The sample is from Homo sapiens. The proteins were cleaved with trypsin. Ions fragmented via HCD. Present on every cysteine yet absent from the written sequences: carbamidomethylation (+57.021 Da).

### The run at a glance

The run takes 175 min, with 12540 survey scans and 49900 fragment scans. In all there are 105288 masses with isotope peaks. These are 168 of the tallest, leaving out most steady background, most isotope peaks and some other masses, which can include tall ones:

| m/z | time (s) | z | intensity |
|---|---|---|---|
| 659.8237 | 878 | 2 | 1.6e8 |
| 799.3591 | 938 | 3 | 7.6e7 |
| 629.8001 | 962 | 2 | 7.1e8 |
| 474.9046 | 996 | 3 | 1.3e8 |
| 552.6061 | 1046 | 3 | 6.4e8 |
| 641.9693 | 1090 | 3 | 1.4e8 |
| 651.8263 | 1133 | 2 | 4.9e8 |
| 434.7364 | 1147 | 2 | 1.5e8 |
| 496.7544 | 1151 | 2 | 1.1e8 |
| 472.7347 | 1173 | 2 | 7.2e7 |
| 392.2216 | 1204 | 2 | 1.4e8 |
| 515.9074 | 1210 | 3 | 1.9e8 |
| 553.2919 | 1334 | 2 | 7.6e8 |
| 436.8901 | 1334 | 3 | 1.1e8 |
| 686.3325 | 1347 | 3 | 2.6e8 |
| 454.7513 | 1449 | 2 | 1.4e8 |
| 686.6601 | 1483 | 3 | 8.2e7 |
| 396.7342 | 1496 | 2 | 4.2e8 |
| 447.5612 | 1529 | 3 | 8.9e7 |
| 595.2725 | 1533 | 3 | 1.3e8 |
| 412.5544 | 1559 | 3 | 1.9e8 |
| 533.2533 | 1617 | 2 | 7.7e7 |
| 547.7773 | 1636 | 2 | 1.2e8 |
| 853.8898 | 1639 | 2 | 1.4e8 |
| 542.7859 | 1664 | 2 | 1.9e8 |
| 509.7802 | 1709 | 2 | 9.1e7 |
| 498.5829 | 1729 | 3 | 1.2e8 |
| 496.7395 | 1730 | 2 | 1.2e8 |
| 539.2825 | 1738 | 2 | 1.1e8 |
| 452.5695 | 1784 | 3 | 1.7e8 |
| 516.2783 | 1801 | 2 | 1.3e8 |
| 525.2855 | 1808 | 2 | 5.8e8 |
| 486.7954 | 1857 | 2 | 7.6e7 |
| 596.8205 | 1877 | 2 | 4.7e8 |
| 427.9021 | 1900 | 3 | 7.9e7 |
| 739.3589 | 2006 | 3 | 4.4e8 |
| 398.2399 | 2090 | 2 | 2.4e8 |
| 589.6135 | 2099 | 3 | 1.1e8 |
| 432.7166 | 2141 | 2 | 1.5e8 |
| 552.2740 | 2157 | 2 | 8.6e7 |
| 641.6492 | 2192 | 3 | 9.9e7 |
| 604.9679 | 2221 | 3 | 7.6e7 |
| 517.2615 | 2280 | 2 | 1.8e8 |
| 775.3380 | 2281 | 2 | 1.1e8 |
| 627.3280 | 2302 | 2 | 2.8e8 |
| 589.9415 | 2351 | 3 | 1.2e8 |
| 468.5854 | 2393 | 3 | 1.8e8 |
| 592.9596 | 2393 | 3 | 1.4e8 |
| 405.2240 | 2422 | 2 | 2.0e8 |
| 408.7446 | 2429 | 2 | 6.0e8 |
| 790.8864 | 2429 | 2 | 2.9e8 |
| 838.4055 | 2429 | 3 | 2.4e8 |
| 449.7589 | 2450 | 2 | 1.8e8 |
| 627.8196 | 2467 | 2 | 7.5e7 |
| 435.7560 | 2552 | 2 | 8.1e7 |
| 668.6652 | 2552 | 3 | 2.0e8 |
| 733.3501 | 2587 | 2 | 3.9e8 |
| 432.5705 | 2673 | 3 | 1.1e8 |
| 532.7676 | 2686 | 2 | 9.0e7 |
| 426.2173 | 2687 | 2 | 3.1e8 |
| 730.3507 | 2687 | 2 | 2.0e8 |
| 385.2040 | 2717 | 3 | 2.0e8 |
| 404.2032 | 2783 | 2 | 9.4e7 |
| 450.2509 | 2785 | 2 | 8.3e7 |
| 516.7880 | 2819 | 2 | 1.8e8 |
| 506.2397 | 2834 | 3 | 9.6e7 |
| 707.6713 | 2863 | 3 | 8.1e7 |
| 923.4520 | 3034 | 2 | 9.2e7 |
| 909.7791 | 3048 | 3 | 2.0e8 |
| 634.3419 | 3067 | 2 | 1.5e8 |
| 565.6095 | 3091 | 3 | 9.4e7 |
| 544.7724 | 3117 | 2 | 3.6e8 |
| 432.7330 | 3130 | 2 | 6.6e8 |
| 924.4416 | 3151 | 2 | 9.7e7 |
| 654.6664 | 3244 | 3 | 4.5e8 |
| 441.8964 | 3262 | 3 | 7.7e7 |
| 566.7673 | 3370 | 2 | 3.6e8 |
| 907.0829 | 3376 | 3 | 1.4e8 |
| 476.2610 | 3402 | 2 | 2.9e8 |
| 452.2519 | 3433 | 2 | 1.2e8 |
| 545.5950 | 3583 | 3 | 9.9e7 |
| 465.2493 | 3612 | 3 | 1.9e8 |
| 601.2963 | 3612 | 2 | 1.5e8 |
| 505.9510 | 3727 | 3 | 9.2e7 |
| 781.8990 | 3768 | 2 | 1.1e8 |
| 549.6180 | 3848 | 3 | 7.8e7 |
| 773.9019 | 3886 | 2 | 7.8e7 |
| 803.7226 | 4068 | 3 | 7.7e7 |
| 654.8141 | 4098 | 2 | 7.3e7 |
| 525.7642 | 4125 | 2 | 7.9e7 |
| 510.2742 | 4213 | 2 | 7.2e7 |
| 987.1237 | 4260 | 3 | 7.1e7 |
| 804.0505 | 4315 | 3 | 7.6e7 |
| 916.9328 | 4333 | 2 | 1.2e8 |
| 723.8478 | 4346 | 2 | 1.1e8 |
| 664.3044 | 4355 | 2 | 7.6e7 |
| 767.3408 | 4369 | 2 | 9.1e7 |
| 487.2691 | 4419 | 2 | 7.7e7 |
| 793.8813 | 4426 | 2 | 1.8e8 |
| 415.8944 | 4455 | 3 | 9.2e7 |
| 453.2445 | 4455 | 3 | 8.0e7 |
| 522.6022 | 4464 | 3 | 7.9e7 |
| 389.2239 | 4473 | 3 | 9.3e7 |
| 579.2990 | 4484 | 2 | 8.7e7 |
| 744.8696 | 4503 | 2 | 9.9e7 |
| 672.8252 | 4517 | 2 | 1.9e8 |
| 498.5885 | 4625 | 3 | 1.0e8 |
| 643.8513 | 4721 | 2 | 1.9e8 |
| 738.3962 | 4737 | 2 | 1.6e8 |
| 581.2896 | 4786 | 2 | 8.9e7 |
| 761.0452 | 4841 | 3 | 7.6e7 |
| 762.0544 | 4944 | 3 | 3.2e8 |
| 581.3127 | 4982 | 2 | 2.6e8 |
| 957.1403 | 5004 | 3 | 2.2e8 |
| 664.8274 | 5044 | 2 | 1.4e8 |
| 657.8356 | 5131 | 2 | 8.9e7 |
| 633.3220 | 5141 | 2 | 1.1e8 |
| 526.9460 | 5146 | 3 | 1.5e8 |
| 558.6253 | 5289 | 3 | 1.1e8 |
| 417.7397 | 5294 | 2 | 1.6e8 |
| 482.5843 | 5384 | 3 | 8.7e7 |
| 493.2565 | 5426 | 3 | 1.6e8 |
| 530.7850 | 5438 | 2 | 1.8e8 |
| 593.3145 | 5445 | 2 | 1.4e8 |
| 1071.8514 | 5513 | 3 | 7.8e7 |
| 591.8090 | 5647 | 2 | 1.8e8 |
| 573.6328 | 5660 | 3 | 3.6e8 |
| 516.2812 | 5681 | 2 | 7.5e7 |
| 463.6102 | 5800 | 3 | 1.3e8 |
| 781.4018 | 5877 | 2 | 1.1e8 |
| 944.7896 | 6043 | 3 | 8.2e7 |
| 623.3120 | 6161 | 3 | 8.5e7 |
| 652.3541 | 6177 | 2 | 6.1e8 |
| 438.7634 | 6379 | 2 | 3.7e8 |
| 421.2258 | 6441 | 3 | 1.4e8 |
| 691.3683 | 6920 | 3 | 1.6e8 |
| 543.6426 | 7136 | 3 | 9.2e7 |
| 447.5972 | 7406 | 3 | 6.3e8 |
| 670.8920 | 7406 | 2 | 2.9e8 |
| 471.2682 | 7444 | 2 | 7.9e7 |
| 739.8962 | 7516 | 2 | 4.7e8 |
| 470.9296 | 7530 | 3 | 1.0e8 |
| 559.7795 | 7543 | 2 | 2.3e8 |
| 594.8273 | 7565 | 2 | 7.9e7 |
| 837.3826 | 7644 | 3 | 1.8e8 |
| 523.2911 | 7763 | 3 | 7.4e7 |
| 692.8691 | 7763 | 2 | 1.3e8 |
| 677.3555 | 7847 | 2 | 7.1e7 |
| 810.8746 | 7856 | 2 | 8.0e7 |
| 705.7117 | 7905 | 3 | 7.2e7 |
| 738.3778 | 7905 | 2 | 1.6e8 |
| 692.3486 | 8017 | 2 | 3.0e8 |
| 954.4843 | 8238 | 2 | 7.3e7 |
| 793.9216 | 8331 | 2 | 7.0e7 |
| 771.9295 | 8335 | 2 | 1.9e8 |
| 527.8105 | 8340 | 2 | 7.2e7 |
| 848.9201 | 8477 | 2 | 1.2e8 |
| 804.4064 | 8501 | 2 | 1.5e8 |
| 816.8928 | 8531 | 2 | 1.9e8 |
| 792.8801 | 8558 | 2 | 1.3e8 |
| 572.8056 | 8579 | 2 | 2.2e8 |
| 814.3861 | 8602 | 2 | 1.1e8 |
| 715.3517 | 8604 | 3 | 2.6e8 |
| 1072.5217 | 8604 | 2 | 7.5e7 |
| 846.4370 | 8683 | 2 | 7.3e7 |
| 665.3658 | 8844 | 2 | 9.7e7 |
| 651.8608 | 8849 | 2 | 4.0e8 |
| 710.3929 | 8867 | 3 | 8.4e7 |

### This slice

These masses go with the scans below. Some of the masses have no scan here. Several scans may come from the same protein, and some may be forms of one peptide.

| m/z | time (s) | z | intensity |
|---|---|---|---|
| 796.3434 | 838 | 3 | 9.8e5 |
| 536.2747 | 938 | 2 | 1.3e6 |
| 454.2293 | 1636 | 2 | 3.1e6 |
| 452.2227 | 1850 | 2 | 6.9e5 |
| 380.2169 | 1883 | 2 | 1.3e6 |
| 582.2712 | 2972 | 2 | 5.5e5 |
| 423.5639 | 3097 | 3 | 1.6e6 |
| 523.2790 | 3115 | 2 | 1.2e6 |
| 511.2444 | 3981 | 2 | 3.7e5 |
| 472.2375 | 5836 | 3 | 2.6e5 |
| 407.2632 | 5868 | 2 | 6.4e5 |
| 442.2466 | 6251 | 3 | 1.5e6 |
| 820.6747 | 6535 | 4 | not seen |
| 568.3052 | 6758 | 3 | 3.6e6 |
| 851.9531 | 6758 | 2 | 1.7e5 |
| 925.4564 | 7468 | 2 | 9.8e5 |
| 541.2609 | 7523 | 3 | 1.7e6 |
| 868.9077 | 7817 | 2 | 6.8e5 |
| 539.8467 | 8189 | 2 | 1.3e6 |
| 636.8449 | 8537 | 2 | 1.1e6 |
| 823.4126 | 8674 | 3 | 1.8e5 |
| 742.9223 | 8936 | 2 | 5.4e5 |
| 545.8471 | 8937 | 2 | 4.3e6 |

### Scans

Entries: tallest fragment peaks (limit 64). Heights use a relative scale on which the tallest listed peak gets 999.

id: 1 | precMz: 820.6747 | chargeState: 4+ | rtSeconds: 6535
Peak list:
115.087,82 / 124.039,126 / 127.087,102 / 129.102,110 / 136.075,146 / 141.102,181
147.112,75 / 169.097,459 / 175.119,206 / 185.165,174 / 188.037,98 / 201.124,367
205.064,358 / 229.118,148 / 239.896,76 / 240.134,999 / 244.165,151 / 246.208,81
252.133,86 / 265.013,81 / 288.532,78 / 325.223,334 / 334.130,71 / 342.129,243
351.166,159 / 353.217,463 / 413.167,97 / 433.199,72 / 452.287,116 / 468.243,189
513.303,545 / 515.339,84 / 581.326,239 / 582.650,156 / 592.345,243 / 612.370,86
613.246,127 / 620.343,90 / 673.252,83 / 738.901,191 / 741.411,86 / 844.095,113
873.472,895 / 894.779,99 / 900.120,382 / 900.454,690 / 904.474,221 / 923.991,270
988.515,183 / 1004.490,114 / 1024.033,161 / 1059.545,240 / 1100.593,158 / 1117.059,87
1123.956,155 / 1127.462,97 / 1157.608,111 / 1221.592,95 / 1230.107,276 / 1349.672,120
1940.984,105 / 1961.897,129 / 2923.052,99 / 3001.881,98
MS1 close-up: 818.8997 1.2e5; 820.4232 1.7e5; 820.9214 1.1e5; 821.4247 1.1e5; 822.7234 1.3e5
Labelled peaks: y1 (175.12); a2 (201.12); b2 (229.12); internal-PAA (240.13); internal-PED (342.13); internal-PAAL (353.22); internal-APED (413.17); b5 (468.24); b6 (581.33); y16³⁺ (582.65); internal-PEDAAE (613.25); y13²⁺ (738.90); y24³⁺ (844.10); y16²⁺ (873.47); y26³⁺ (900.12); y26³⁺+i (900.45); y17²⁺ (923.99); y18²⁺ (988.52); y19²⁺ (1024.03); y20²⁺ (1059.55); y21²⁺ (1117.06); y23-NH3²⁺ (1221.59); y23²⁺ (1230.11); y26²⁺ (1349.67)
Potential peptides:
#1 VEPAALPAAPEDAAETPATPAAAEQVRPRPER via the M+1 peak [probable, 90%]

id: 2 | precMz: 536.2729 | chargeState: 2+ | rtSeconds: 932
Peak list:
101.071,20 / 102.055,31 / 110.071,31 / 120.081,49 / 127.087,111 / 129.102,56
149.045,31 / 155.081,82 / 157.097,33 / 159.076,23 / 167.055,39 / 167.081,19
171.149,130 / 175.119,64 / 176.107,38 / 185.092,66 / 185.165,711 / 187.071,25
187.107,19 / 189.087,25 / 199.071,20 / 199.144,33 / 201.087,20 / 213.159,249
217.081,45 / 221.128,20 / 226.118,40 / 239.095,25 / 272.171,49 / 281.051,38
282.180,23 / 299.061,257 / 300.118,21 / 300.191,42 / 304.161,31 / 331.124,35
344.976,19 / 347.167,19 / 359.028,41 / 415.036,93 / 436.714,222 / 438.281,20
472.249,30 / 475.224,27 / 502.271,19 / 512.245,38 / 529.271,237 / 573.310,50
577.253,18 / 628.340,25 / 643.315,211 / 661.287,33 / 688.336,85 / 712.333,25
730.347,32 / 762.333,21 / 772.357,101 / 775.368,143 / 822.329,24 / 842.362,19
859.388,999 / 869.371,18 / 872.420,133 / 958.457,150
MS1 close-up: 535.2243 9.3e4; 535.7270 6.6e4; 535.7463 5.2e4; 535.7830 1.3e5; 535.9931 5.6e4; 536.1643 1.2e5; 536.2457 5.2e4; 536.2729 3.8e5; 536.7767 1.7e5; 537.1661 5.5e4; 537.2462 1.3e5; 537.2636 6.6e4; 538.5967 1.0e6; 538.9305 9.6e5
Labelled peaks: immonium Q (101.07); immonium E (102.06); a2 (185.17); internal-VS (187.11); internal-SE-CO (189.09); internal-SE-H2O (199.07); b2 (213.16); internal-SE (217.08); internal-PQ (226.12); b3-H2O (282.18); b3 (300.19); y2 (304.16); internal-SEN (331.12); y4-NH3 (512.25); y4 (529.27); y5 (643.32); y6 (772.36); y7-NH3 (842.36); y7 (859.39); y8 (958.46)
Potential peptides:
#1 IVSENPQRE [confident, 99%]

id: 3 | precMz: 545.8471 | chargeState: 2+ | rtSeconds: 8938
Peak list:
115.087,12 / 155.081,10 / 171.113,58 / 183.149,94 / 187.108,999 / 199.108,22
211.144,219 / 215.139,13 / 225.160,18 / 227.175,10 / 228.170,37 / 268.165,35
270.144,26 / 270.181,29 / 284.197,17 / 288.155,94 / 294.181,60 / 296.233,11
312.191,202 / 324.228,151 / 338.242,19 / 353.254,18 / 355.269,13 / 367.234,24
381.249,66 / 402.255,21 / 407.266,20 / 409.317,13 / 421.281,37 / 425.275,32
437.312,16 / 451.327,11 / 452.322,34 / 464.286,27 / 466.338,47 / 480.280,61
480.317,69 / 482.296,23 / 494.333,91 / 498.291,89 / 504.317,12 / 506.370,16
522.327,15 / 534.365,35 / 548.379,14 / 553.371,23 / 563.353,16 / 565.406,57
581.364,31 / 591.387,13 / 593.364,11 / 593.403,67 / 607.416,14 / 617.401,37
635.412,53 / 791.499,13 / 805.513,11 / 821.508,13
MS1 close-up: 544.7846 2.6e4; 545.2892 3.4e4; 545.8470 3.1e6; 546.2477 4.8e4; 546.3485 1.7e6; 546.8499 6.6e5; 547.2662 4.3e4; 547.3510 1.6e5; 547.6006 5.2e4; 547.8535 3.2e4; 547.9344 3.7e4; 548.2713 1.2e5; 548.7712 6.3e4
Labelled peaks: b2 (171.11); internal-PL-CO (183.15); y2 (187.11); internal-TP (199.11); internal-PL (211.14); internal-LT (215.14); internal-LL (227.18); y3-H2O (270.14); b3 (270.18); y3 (288.16); internal-PLT-H2O (294.18); internal-PLT (312.19); internal-PLL (324.23); b4 (367.23); internal-PLLP (421.28); internal-LPLT (425.28); internal-LLPL (437.31); a5 (452.32); y5-H2O (480.28); b5 (480.32); y5 (498.29); internal-PLLPL (534.37); a6 (565.41); y6-H2O (593.36); b6 (593.40); internal-PLLPLT (635.41); y8 (821.51)
Potential peptides:
#1 LGVPLLPLTPA [confident, 99%]

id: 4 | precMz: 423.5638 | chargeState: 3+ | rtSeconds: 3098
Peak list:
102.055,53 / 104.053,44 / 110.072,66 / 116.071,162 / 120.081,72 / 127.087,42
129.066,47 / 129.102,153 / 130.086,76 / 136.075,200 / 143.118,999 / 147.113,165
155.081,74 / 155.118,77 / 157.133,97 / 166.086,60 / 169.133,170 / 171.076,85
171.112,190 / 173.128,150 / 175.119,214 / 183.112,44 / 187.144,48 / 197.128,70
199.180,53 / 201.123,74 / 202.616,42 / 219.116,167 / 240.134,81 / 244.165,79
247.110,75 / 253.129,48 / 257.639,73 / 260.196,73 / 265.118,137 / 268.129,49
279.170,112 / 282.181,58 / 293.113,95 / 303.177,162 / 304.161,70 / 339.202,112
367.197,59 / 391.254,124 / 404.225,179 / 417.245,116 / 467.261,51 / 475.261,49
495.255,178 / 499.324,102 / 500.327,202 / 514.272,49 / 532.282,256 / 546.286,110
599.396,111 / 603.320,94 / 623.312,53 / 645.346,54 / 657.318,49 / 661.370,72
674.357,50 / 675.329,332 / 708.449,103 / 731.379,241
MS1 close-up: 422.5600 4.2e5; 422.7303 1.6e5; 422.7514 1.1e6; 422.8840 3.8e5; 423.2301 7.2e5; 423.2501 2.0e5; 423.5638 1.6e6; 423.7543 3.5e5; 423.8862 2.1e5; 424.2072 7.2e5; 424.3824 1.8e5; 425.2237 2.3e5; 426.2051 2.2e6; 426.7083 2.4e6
Labelled peaks: immonium E (102.06); immonium F (120.08); immonium Y (136.08); y1 (175.12); y2 (304.16); y3 (417.25); y4 (546.29); y5-NH3 (657.32)
Potential peptides:
#1 KYFRQELER [probable, 90%]

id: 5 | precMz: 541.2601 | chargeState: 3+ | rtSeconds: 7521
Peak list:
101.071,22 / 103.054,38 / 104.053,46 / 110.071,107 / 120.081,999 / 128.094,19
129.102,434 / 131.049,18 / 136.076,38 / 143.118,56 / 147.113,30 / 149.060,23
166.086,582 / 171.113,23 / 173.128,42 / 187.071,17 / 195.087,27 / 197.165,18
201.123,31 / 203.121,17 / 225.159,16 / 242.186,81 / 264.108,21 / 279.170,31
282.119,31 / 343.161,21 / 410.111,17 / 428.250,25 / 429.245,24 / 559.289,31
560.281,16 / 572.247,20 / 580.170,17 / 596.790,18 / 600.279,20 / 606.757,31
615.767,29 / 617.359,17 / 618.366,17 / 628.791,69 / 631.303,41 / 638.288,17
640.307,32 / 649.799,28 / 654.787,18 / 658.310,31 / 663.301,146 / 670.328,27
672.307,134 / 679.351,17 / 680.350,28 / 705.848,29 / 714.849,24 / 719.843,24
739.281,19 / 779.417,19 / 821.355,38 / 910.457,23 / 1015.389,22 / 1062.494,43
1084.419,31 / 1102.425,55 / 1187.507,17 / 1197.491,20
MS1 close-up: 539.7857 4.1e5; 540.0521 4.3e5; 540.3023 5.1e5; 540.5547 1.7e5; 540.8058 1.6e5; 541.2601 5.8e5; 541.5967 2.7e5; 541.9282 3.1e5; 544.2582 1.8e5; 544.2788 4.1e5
Labelled peaks: immonium Q (101.07); immonium M (104.05); immonium H (110.07); immonium F (120.08); y1 (166.09); internal-SL-CO (173.13); internal-GE (187.07); internal-HG (195.09); internal-SL (201.12); b2-NH3 (225.16); b2 (242.19); internal-HGS-H2O (264.11); y2 (279.17); internal-HGS (282.12); b4 (428.25); b5 (559.29); y5 (560.28); b10²⁺ (600.28); b11²⁺ (628.79); b12-H2O²⁺ (663.30); y6-H2O (670.33); b12²⁺ (672.31); b13-H2O²⁺ (719.84); b7 (821.36); b9 (1062.49)
Potential peptides:
#1 LKGEMM(+15.99)DLQHGSLF [probable, 95%]

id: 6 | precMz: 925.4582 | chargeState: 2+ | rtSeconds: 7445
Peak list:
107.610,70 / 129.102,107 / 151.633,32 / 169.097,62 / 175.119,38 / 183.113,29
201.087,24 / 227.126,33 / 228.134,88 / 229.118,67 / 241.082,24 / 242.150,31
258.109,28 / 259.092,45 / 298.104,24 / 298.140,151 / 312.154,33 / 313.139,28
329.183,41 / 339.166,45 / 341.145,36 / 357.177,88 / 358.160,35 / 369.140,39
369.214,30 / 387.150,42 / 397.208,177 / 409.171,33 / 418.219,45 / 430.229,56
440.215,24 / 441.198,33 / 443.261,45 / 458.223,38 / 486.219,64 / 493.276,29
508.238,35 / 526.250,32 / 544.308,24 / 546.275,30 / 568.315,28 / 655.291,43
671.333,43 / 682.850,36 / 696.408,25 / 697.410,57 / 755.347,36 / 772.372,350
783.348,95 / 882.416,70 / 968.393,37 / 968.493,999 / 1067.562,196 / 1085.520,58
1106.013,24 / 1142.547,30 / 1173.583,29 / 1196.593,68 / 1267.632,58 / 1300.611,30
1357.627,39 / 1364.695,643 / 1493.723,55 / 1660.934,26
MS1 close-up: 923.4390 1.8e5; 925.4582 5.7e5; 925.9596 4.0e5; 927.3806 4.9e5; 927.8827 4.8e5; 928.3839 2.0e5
Labelled peaks: internal-PA (169.10); y1 (175.12); internal-AE (201.09); b3 (228.13); internal-VE (229.12); internal-EE-H2O (241.08); internal-EQ (258.11); internal-EE (259.09); internal-EPA (298.14); a4 (329.18); b4-H2O (339.17); b4 (357.18); internal-VEE (358.16); internal-PAEV (397.21); y3 (418.22); a5 (458.22); b5 (486.22); y4 (546.28); y12²⁺ (682.85); y6-NH3 (755.35); y6 (772.37); b8 (783.35); b9 (882.42); y8 (968.49); y9 (1067.56); y10 (1196.59); y11 (1267.63); y12 (1364.70); y13 (1493.72)
Potential peptides:
#1 GAVEEPAEVPVPEQGWR [confident, 99%]

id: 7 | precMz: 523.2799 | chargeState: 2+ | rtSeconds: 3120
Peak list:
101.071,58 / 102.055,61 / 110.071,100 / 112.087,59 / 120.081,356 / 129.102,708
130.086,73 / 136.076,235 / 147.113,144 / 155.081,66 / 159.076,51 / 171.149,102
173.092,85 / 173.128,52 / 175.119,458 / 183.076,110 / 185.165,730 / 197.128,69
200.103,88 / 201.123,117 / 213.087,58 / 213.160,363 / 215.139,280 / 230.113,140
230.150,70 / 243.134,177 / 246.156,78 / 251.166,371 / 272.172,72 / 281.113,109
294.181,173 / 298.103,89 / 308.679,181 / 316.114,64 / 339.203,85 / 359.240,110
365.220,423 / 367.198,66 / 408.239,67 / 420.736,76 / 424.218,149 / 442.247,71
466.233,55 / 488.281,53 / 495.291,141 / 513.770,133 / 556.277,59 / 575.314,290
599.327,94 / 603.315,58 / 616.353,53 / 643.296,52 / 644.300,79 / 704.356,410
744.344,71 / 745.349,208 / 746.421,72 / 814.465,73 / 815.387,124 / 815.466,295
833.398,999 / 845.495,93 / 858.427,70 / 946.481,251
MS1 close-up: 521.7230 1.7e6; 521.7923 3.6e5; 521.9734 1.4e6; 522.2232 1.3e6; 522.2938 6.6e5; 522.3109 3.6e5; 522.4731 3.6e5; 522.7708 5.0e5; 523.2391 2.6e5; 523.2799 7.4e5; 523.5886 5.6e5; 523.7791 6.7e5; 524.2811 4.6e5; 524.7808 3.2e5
Labelled peaks: immonium E (102.06); immonium R-NH3 (112.09); y1 (175.12); a2 (185.17); b2 (213.16); y2 (246.16); y3 (359.24); y4 (488.28); y5 (575.31); y6 (704.36); y7-H2O (815.39); y7 (833.40); y8 (946.48)
Potential peptides:
#1 VLEESELAR [confident, 99%]

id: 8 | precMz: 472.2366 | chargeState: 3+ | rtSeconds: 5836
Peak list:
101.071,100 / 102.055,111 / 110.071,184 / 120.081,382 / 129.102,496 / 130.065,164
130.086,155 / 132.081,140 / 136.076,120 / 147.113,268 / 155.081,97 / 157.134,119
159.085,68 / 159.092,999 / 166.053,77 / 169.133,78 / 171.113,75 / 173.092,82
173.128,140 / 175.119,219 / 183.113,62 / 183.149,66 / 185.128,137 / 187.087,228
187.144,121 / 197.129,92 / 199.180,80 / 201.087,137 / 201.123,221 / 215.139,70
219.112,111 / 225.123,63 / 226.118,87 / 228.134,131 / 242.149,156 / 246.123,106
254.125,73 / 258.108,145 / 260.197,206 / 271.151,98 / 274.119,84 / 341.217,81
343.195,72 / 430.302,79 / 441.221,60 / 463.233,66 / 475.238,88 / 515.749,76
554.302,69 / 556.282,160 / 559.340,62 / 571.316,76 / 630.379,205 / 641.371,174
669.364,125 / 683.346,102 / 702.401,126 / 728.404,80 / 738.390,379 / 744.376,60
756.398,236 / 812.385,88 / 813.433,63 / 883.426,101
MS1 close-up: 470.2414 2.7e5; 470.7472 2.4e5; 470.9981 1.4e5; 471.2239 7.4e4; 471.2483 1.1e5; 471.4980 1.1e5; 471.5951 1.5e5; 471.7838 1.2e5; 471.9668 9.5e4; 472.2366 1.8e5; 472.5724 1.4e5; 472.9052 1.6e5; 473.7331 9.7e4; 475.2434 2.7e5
Labelled peaks: immonium E (102.06); immonium H (110.07); immonium F (120.08); a2 (157.13); y1 (175.12); b2 (185.13); y3 (441.22); y8²⁺ (515.75); y4 (554.30); y5 (683.35); y6 (812.39); y7 (883.43)
Potential peptides:
#1 LAEAFAEELHER [confident, 99%]

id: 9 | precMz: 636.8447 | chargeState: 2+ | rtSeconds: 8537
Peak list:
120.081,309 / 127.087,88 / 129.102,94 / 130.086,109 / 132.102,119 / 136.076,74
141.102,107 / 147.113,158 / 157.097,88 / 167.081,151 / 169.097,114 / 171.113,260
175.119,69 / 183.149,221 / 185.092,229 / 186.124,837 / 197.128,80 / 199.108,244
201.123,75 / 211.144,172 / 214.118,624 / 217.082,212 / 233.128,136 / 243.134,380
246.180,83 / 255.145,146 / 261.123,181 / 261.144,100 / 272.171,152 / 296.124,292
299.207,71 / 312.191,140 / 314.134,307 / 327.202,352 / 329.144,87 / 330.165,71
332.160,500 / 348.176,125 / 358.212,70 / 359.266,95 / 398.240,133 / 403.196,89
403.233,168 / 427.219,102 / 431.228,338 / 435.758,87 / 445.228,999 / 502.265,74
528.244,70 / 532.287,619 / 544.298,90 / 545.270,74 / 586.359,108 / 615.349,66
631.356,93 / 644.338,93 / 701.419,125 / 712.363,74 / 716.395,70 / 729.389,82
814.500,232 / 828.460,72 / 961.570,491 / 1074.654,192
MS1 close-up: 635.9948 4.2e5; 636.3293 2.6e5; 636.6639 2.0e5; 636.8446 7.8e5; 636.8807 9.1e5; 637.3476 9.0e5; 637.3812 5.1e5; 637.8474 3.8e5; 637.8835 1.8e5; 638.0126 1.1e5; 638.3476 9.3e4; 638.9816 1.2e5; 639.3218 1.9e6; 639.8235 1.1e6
Labelled peaks: y1 (132.10); immonium Y (136.08); a2 (186.12); b2 (214.12); y2-H2O (243.13); y2 (261.14); internal-PSE-H2O (296.12); a3 (299.21); internal-PSE (314.13); b3 (327.20); y3-H2O (330.17); internal-APY (332.16); y3 (348.18); b4 (398.24); internal-APYA (403.20); y4-H2O (427.22); internal-PYAV (431.23); y4 (445.23); y5 (544.30); b7-NH3 (712.36); b7 (729.39); b8 (828.46)
Potential peptides:
#1 NVLAPYAVPSEL [confident, 99%]

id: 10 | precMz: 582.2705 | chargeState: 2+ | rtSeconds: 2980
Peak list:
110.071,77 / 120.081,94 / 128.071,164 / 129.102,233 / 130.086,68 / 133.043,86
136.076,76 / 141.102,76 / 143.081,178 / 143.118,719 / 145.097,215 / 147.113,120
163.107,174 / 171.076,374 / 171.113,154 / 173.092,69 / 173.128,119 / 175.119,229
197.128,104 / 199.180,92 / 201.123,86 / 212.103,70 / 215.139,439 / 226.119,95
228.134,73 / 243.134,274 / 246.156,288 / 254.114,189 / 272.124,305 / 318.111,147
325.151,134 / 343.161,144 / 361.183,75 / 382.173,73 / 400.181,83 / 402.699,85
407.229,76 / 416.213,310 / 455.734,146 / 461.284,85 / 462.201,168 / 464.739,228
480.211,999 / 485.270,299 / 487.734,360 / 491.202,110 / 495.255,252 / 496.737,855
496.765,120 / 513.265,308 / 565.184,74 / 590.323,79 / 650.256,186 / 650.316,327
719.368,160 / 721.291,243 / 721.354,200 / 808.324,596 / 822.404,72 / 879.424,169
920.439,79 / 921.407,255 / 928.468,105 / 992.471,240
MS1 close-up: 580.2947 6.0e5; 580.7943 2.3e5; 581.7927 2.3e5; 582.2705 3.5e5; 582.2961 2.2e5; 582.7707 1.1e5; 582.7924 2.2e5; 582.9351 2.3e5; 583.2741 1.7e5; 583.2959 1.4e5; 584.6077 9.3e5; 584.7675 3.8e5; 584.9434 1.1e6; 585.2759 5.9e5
Labelled peaks: immonium C(cam) (133.04); y1 (175.12); a2 (215.14); b2 (243.13); y2 (246.16); y3 (361.18); y5 (650.26); y6 (721.29); y7 (808.32); y8 (921.41)
Potential peptides:
#1 ELLSACEDAR [confident, 99%]

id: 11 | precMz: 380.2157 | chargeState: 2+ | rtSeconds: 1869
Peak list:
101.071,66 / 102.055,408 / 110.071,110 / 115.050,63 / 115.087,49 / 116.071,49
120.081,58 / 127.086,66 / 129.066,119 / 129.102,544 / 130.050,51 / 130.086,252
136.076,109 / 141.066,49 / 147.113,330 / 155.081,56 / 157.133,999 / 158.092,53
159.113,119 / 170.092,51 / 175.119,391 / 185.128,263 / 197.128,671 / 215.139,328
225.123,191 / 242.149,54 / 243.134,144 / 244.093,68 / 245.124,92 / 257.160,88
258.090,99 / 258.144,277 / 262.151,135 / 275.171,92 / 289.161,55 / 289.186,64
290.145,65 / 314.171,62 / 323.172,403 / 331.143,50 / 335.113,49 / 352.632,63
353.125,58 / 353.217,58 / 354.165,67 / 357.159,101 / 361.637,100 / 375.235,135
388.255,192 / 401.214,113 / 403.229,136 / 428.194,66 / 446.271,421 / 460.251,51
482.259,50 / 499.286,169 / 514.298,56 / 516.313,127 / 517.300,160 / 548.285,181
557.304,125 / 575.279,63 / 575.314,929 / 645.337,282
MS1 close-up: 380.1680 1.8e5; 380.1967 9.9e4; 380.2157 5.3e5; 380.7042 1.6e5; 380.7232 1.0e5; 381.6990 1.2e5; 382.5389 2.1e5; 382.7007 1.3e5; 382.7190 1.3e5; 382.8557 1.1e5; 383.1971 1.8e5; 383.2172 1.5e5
Labelled peaks: a1 (102.06); y1-H2O (129.10); y1-NH3 (130.09); y1 (147.11); a2 (215.14); b2-H2O (225.12); internal-ALG (242.15); b2 (243.13); internal-LEA (314.17); b3-H2O (354.17); y4 (388.26); y5-H2O (499.29); y5 (517.30)
Potential peptides:
#1 ELEALGK [possible, 55%]

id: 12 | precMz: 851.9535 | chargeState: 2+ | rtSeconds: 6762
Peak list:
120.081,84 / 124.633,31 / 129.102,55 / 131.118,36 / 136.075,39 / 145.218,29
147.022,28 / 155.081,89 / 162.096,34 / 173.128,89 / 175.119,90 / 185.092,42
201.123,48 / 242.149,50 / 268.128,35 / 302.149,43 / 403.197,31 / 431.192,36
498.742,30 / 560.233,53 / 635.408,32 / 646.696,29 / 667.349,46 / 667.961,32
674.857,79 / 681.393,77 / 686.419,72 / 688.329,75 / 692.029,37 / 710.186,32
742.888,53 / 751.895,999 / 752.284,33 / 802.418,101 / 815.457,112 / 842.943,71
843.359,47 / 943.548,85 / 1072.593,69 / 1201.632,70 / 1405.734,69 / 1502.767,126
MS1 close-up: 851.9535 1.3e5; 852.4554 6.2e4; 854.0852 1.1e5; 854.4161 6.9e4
Labelled peaks: immonium F (120.08); internal-PG (155.08); a2 (173.13); y1 (175.12); b2 (201.12); internal-PGF (302.15); internal-TPGF (403.20); internal-PGFE (431.19); internal-PGFEE (560.23); y11²⁺ (674.86); y6 (686.42); internal-PGFEEK (688.33); y13-H2O²⁺ (742.89); y13²⁺ (751.90); y14²⁺ (802.42); y7 (815.46); prec-H2O²⁺ (842.94); y8 (943.55); y9 (1072.59); y10 (1201.63); y12 (1405.73); y13 (1502.77)
Potential peptides:
#1 VTPGFEEKEGELLVR [confident, 99%]

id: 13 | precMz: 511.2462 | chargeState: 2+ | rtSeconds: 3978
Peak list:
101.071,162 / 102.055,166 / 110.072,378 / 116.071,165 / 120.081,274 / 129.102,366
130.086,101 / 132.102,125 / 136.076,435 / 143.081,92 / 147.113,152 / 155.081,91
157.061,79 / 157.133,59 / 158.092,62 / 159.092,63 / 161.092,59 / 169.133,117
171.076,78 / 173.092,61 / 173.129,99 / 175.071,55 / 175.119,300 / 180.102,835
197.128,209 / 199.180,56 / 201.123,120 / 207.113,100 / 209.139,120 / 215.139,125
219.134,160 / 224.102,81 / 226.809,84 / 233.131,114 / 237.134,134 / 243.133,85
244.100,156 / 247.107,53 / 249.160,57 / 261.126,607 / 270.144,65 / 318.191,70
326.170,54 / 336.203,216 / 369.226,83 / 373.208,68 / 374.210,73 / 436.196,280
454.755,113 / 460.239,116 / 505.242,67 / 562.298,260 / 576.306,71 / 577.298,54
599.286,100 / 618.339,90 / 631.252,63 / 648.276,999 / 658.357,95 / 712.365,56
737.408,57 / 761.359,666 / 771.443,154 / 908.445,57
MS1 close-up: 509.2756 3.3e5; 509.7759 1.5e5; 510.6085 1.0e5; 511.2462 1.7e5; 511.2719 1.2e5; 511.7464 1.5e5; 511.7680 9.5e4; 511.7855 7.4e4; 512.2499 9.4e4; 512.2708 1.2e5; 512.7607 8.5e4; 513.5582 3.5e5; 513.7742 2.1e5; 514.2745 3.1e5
Labelled peaks: y1-NH3 (158.09); y1 (175.12); b2-CH4SO (197.13); a2 (233.13); b2 (261.13); internal-LPD (326.17); b3 (374.21); y3 (436.20); y5-NH3 (631.25); y5 (648.28); y6 (761.36)
Potential peptides:
#1 LM(+15.99)LPDTCR [probable, 85%]

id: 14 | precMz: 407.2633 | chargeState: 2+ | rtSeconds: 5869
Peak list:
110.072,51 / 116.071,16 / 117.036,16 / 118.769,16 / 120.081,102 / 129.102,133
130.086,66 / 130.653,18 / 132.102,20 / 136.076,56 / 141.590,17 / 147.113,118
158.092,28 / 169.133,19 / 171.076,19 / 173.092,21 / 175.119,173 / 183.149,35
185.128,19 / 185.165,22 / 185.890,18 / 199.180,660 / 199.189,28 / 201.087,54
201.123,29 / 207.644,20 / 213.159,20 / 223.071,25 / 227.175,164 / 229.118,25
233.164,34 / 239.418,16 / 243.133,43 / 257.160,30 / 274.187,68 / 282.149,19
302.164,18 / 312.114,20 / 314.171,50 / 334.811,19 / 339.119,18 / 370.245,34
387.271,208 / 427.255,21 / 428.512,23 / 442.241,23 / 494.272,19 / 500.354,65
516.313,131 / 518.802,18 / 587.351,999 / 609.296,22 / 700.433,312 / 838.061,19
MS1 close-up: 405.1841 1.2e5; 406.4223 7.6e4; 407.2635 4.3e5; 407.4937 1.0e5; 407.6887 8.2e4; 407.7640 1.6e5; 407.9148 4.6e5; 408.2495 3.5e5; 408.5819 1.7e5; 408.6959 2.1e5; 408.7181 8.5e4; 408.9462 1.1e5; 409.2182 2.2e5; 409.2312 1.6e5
Labelled peaks: y1-NH3 (158.09); internal-AE-CO (173.09); y1 (175.12); internal-LA (185.13); internal-LV-CO (185.17); a2 (199.18); internal-AE (201.09); internal-LV (213.16); b2 (227.18); internal-EL (243.13); y2-NH3 (257.16); y2 (274.19); internal-LAE (314.17); y3-NH3 (370.25); y3 (387.27); b4 (427.26); y4 (516.31); y5 (587.35); y6 (700.43)
Potential peptides:
#1 LLAELVR [confident, 99%]

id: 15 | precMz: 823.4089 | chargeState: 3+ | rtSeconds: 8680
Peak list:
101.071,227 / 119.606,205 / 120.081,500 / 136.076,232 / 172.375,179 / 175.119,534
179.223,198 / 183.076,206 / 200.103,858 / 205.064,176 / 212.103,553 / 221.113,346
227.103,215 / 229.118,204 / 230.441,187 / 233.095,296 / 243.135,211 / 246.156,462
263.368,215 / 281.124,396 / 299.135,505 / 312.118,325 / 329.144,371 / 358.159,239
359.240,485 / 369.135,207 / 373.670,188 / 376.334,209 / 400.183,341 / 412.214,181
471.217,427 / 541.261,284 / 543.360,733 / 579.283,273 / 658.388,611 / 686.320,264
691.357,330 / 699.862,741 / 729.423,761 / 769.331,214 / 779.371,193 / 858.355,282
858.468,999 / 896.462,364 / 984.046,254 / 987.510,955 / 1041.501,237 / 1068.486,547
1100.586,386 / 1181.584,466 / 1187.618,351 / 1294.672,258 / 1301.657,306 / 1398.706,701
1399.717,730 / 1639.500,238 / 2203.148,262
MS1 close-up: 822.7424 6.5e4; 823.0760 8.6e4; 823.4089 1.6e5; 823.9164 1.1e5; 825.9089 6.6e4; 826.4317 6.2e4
Labelled peaks: immonium Q (101.07); y1 (175.12); b2-NH3 (183.08); b2 (200.10); internal-PN (212.10); internal-LE (243.14); y2 (246.16); internal-PNS-H2O (281.12); internal-PNS (299.14); b3-NH3 (312.12); b3 (329.14); y3 (359.24); b4 (400.18); b5 (471.22); internal-PNSLE (541.26); y5 (543.36); y6 (658.39); y13-NH3²⁺ (691.36); y13²⁺ (699.86); y7 (729.42); b10 (858.36); y8 (858.47); y9 (987.51); b12 (1068.49); y10 (1100.59); y11 (1187.62); y12 (1301.66); y13 (1398.71); y13+i (1399.72)
Potential peptides:
#1 AQEAAGGSEGPLPNSLEEADALLAR via the M+2 peak [confident, 99%]

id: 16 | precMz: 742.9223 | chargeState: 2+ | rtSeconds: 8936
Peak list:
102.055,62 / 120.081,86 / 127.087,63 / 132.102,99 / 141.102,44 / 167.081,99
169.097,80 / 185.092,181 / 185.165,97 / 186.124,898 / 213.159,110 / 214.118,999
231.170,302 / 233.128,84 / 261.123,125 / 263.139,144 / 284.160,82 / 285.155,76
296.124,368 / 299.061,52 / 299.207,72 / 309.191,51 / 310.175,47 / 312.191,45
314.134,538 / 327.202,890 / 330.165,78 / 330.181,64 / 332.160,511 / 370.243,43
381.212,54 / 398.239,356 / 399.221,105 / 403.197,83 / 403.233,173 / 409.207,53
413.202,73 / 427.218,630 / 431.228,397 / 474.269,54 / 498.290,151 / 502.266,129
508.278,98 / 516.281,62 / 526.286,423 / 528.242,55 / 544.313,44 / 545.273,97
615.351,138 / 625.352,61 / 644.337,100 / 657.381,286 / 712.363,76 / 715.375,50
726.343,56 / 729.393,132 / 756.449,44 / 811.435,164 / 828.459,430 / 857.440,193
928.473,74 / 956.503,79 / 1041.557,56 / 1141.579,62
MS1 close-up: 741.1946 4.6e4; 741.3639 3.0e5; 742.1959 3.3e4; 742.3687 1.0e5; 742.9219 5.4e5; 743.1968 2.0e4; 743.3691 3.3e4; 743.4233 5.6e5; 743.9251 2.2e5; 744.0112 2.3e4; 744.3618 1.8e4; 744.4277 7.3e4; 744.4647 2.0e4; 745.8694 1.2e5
Against scan 9, this peptide measures about 212.16 Da heavier. Recurring here: scan 9's b2, b3, b4, b7, b8 and y1. Moved by the same mass: that scan's y4 to 657.38 (y6 here), y5 to 756.45 (y7 here).
Labelled peaks: immonium E (102.06); y1 (132.10); internal-AP-CO (141.10); internal-PS-H2O (167.08); internal-AP (169.10); internal-PS (185.09); a2 (186.12); y2-H2O (213.16); b2 (214.12); y2 (231.17); internal-PY-CO (233.13); internal-PY (261.12); internal-VPS (284.16); internal-PSE-H2O (296.12); a3 (299.21); b3-H2O (309.19); b3-NH3 (310.18); internal-PSE (314.13); b3 (327.20); internal-SEL (330.17); internal-APY (332.16); a4 (370.24); b4-NH3 (381.21); b4 (398.24); internal-APYA (403.20); internal-VPSE (413.20); internal-PSEL (427.22); internal-PYAV (431.23); internal-PSELV (526.29); y6 (657.38); b7-NH3 (712.36); b7 (729.39); y7 (756.45); b8-NH3 (811.44); b8 (828.46); b11 (1141.58)
Potential peptides:
#1 NVLAPYAVPSELVL [confident, 99%]

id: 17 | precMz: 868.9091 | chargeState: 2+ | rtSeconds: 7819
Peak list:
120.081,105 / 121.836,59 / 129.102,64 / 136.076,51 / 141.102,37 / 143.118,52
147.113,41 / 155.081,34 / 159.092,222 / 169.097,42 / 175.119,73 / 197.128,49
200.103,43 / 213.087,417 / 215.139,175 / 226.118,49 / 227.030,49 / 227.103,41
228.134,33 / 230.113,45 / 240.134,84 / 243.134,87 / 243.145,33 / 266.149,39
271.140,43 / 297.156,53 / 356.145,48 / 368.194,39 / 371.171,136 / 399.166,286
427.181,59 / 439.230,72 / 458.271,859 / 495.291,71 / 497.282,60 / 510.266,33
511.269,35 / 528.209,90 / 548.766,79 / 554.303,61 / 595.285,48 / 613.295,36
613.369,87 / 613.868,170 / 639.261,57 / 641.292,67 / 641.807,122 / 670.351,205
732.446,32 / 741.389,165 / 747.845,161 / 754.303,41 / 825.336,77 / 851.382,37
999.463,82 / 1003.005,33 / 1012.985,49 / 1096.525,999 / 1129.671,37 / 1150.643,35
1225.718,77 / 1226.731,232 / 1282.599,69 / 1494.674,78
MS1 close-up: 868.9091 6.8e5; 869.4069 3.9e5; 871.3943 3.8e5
Labelled peaks: internal-AP-CO (141.10); immonium W (159.09); internal-AP (169.10); y1 (175.12); internal-PD (213.09); a2 (215.14); internal-PE (227.10); b2 (243.13); internal-PEE (356.15); internal-PDW (399.17); internal-PEEA (427.18); y4 (458.27); internal-DWPE (528.21); y10²⁺ (548.77); a5 (613.30); internal-PEEAPD (639.26); b5 (641.29); y11²⁺ (641.81); y6 (670.35); y7 (741.39); y13²⁺ (747.85); internal-PDWPEE (754.30); y9 (999.46); y10 (1096.53); y11 (1282.60); y13 (1494.67)
Potential peptides:
#1 ELPDWPEEAPDPSVR [confident, 99%]

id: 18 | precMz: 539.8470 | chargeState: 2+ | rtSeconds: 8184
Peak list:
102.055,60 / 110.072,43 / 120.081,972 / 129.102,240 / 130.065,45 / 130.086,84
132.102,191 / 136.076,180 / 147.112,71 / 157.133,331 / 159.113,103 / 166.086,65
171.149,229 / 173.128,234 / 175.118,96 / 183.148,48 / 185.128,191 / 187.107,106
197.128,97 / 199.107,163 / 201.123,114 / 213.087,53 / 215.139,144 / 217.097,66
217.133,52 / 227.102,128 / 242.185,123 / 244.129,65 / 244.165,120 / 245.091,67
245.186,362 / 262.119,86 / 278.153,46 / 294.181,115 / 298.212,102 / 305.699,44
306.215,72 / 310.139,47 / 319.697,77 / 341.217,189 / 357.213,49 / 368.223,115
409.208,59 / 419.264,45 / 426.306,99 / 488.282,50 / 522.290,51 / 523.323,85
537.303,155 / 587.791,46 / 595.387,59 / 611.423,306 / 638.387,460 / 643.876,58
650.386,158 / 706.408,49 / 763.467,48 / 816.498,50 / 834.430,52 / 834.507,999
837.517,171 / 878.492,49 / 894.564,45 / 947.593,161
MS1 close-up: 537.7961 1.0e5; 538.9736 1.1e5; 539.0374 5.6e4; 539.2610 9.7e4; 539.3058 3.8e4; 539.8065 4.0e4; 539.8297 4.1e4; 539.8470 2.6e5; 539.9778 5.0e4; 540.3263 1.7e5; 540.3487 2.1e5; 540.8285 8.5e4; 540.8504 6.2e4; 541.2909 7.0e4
Labelled peaks: y1 (132.10); a2 (157.13); b2 (185.13); y2 (245.19); internal-PPV (294.18); b3 (298.21); internal-DPP (310.14); b6²⁺ (319.70); internal-LKD (357.21); b7²⁺ (368.22); internal-DPPV (409.21); b4 (426.31); b5-H2O (523.32); b6 (638.39); y7-H2O (763.47); b8-H2O (816.50); b8 (834.51); y8 (894.56); b9 (947.59)
Potential peptides:
#1 AILKDPPVIL [confident, 99%]

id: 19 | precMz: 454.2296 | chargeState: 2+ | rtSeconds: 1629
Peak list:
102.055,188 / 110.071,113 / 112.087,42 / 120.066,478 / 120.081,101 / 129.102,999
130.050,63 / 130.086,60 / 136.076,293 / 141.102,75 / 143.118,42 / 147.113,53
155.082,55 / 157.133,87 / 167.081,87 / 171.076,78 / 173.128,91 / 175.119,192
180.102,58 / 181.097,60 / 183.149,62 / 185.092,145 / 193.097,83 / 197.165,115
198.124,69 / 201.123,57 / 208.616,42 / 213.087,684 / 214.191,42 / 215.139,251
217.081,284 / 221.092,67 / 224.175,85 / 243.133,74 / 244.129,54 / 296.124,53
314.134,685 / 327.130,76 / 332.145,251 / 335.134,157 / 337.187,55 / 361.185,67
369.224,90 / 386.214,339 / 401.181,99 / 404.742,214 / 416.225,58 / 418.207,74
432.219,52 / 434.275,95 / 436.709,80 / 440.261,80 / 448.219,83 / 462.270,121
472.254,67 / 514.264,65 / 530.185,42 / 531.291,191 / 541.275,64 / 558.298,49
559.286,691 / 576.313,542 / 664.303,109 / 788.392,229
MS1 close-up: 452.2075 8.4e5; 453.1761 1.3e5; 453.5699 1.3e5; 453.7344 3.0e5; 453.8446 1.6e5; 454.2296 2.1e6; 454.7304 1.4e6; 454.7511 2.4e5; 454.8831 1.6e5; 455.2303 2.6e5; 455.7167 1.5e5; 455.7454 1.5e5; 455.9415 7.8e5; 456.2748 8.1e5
Labelled peaks: y1-H2O (102.06); y1 (120.07); immonium Y (136.08); a2 (214.19); y2-H2O (217.08); b2-H2O (224.18); y3-H2O (314.13); internal-NPD (327.13); y3 (332.15); internal-GYN (335.13); b6²⁺ (337.19); a4 (434.28); internal-IGYN (448.22); b4 (462.27); b5-H2O (558.30); b5-NH3 (559.29); b5 (576.31); b7 (788.39)
Potential peptides:
#1 KIGYNPDT [probable, 95%]

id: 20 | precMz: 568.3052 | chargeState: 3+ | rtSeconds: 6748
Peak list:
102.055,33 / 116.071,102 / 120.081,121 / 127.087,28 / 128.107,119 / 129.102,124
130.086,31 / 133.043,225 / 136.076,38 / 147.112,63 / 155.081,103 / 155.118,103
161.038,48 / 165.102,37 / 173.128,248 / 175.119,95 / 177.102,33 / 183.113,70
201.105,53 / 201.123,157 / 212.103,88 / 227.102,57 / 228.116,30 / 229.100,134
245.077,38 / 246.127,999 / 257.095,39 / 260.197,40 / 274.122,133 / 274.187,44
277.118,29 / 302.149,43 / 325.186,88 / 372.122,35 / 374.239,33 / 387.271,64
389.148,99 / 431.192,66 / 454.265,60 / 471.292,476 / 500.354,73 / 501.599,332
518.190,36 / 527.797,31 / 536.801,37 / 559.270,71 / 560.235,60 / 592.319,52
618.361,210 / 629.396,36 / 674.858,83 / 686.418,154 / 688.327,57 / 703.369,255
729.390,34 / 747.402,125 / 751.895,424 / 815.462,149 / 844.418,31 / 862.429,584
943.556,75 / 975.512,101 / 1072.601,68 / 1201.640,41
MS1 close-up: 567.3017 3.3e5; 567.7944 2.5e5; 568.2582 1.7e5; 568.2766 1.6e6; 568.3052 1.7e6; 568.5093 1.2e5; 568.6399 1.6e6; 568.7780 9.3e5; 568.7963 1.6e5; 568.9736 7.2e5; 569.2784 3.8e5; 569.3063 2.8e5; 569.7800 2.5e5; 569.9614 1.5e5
Same neutral mass as scan 12, in a different charge state and at about the same time. Shared peaks include scan 12's y1, y6, y7, y8, y9, y10, y11²⁺ and y13²⁺.
Labelled peaks: immonium E (102.06); immonium F (120.08); a2 (173.13); y1 (175.12); b2-H2O (183.11); b2 (201.12); y2 (274.19); internal-PGF (302.15); y3 (387.27); internal-PGFE (431.19); y4 (500.35); y13³⁺ (501.60); y9-H2O²⁺ (527.80); y9²⁺ (536.80); internal-PGFEE (560.24); y10-H2O²⁺ (592.32); y5 (629.40); y11²⁺ (674.86); y6 (686.42); internal-PGFEEK (688.33); y12²⁺ (703.37); y13²⁺ (751.90); y7 (815.46); y8 (943.56); y9 (1072.60); y10 (1201.64)
Potential peptides:
#1 VTPGFEEKEGELLVR [confident, 99%]

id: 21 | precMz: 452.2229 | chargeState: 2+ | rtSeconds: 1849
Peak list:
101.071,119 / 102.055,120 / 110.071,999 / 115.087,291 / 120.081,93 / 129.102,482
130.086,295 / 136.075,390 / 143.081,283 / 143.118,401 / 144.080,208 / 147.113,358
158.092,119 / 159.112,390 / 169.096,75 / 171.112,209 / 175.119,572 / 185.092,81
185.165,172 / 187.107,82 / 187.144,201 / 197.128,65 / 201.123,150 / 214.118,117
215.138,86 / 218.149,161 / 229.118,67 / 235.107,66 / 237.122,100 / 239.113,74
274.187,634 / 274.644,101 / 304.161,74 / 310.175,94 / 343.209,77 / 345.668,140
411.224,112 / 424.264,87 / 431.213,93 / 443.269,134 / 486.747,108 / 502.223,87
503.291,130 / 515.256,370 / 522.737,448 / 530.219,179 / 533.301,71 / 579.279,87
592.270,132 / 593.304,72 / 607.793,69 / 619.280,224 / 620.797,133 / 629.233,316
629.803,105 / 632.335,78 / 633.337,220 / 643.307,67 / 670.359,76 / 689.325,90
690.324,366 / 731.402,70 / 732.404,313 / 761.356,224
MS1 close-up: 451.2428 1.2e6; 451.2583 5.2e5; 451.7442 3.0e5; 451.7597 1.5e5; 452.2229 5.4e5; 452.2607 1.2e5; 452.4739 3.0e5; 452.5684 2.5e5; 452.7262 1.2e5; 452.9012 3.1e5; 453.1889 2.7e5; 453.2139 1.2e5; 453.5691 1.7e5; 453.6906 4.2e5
Labelled peaks: immonium E (102.06); a2 (115.09); b2 (143.08); y1-NH3 (158.09); y1 (175.12); b3 (214.12); y2 (304.16); y4 (619.28); y5 (690.32); y6 (761.36)
Potential peptides:
#1 AAAAWEER [probable, 90%]

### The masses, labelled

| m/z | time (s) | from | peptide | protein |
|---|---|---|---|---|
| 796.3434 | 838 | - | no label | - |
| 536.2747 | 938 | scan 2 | IVSENPQRE | ACSF3 |
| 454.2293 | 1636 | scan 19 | KIGYNPDT | EEF1A1 (or a close relative) |
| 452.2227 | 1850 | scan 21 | AAAAWEER | SPTBN4 |
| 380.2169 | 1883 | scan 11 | ELEALGK (uncertain) | - |
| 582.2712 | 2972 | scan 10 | ELLSACEDAR | SPTBN4 |
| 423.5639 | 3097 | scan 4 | KYFRQELER | HUWE1 |
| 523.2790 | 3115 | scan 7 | VLEESELAR | PPP1R9B |
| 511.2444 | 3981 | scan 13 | LM(+15.99)LPDTCR | AP3B2 |
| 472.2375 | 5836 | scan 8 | LAEAFAEELHER | MTR |
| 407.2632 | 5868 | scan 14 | LLAELVR | HUWE1 (or a close relative) |
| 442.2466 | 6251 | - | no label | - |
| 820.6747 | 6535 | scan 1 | VEPAALPAAPEDAAETPATPAAAEQVRPRPER via the M+1 peak | SPTBN4 |
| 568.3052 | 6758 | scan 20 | VTPGFEEKEGELLVR | ACSF3 |
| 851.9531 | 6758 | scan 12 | VTPGFEEKEGELLVR | ACSF3 |
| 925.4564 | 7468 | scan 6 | GAVEEPAEVPVPEQGWR | ACSF3 |
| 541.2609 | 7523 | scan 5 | LKGEMM(+15.99)DLQHGSLF | LDHB (or a close relative) |
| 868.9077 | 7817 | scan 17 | ELPDWPEEAPDPSVR | AP3B2 |
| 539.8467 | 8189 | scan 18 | AILKDPPVIL | ABCB7 |
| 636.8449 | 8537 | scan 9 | NVLAPYAVPSEL | ACSF3 |
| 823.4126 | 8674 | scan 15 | AQEAAGGSEGPLPNSLEEADALLAR via the M+2 peak | SPTBN4 |
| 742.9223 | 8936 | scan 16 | NVLAPYAVPSELVL | ACSF3 |
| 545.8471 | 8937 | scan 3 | LGVPLLPLTPA | ACSF3 |

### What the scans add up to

- Scans 1, 10, 15 and 21: 4 peptides of Spectrin beta chain, non-erythrocytic 4 (SPTBN4, Q9H254). These scans cover residues 1107-1131, 1926-1935, 2096-2103 and 2202-2233 of its 2564 residues.
- Scans 2, 3, 6, 9, 12, 16 and 20: 6 peptides of Malonate--CoA ligase ACSF3, mitochondrial (ACSF3, Q4G176). These scans cover residues 163-173, 177-193, 389-397, 414-428 and 539-552 of its 576 residues.
- Scans 4 and 14: 2 peptides of E3 ubiquitin-protein ligase HUWE1 (HUWE1, Q7Z6Z7). These scans cover residues 2074-2080 and 3999-4007 of its 4374 residues. 1 of the peptides could also come from a close relative.
- Scans 13 and 17: 2 peptides of AP-3 complex subunit beta-2 (AP3B2, Q13367). These scans cover residues 640-654 and 999-1006 of its 1082 residues.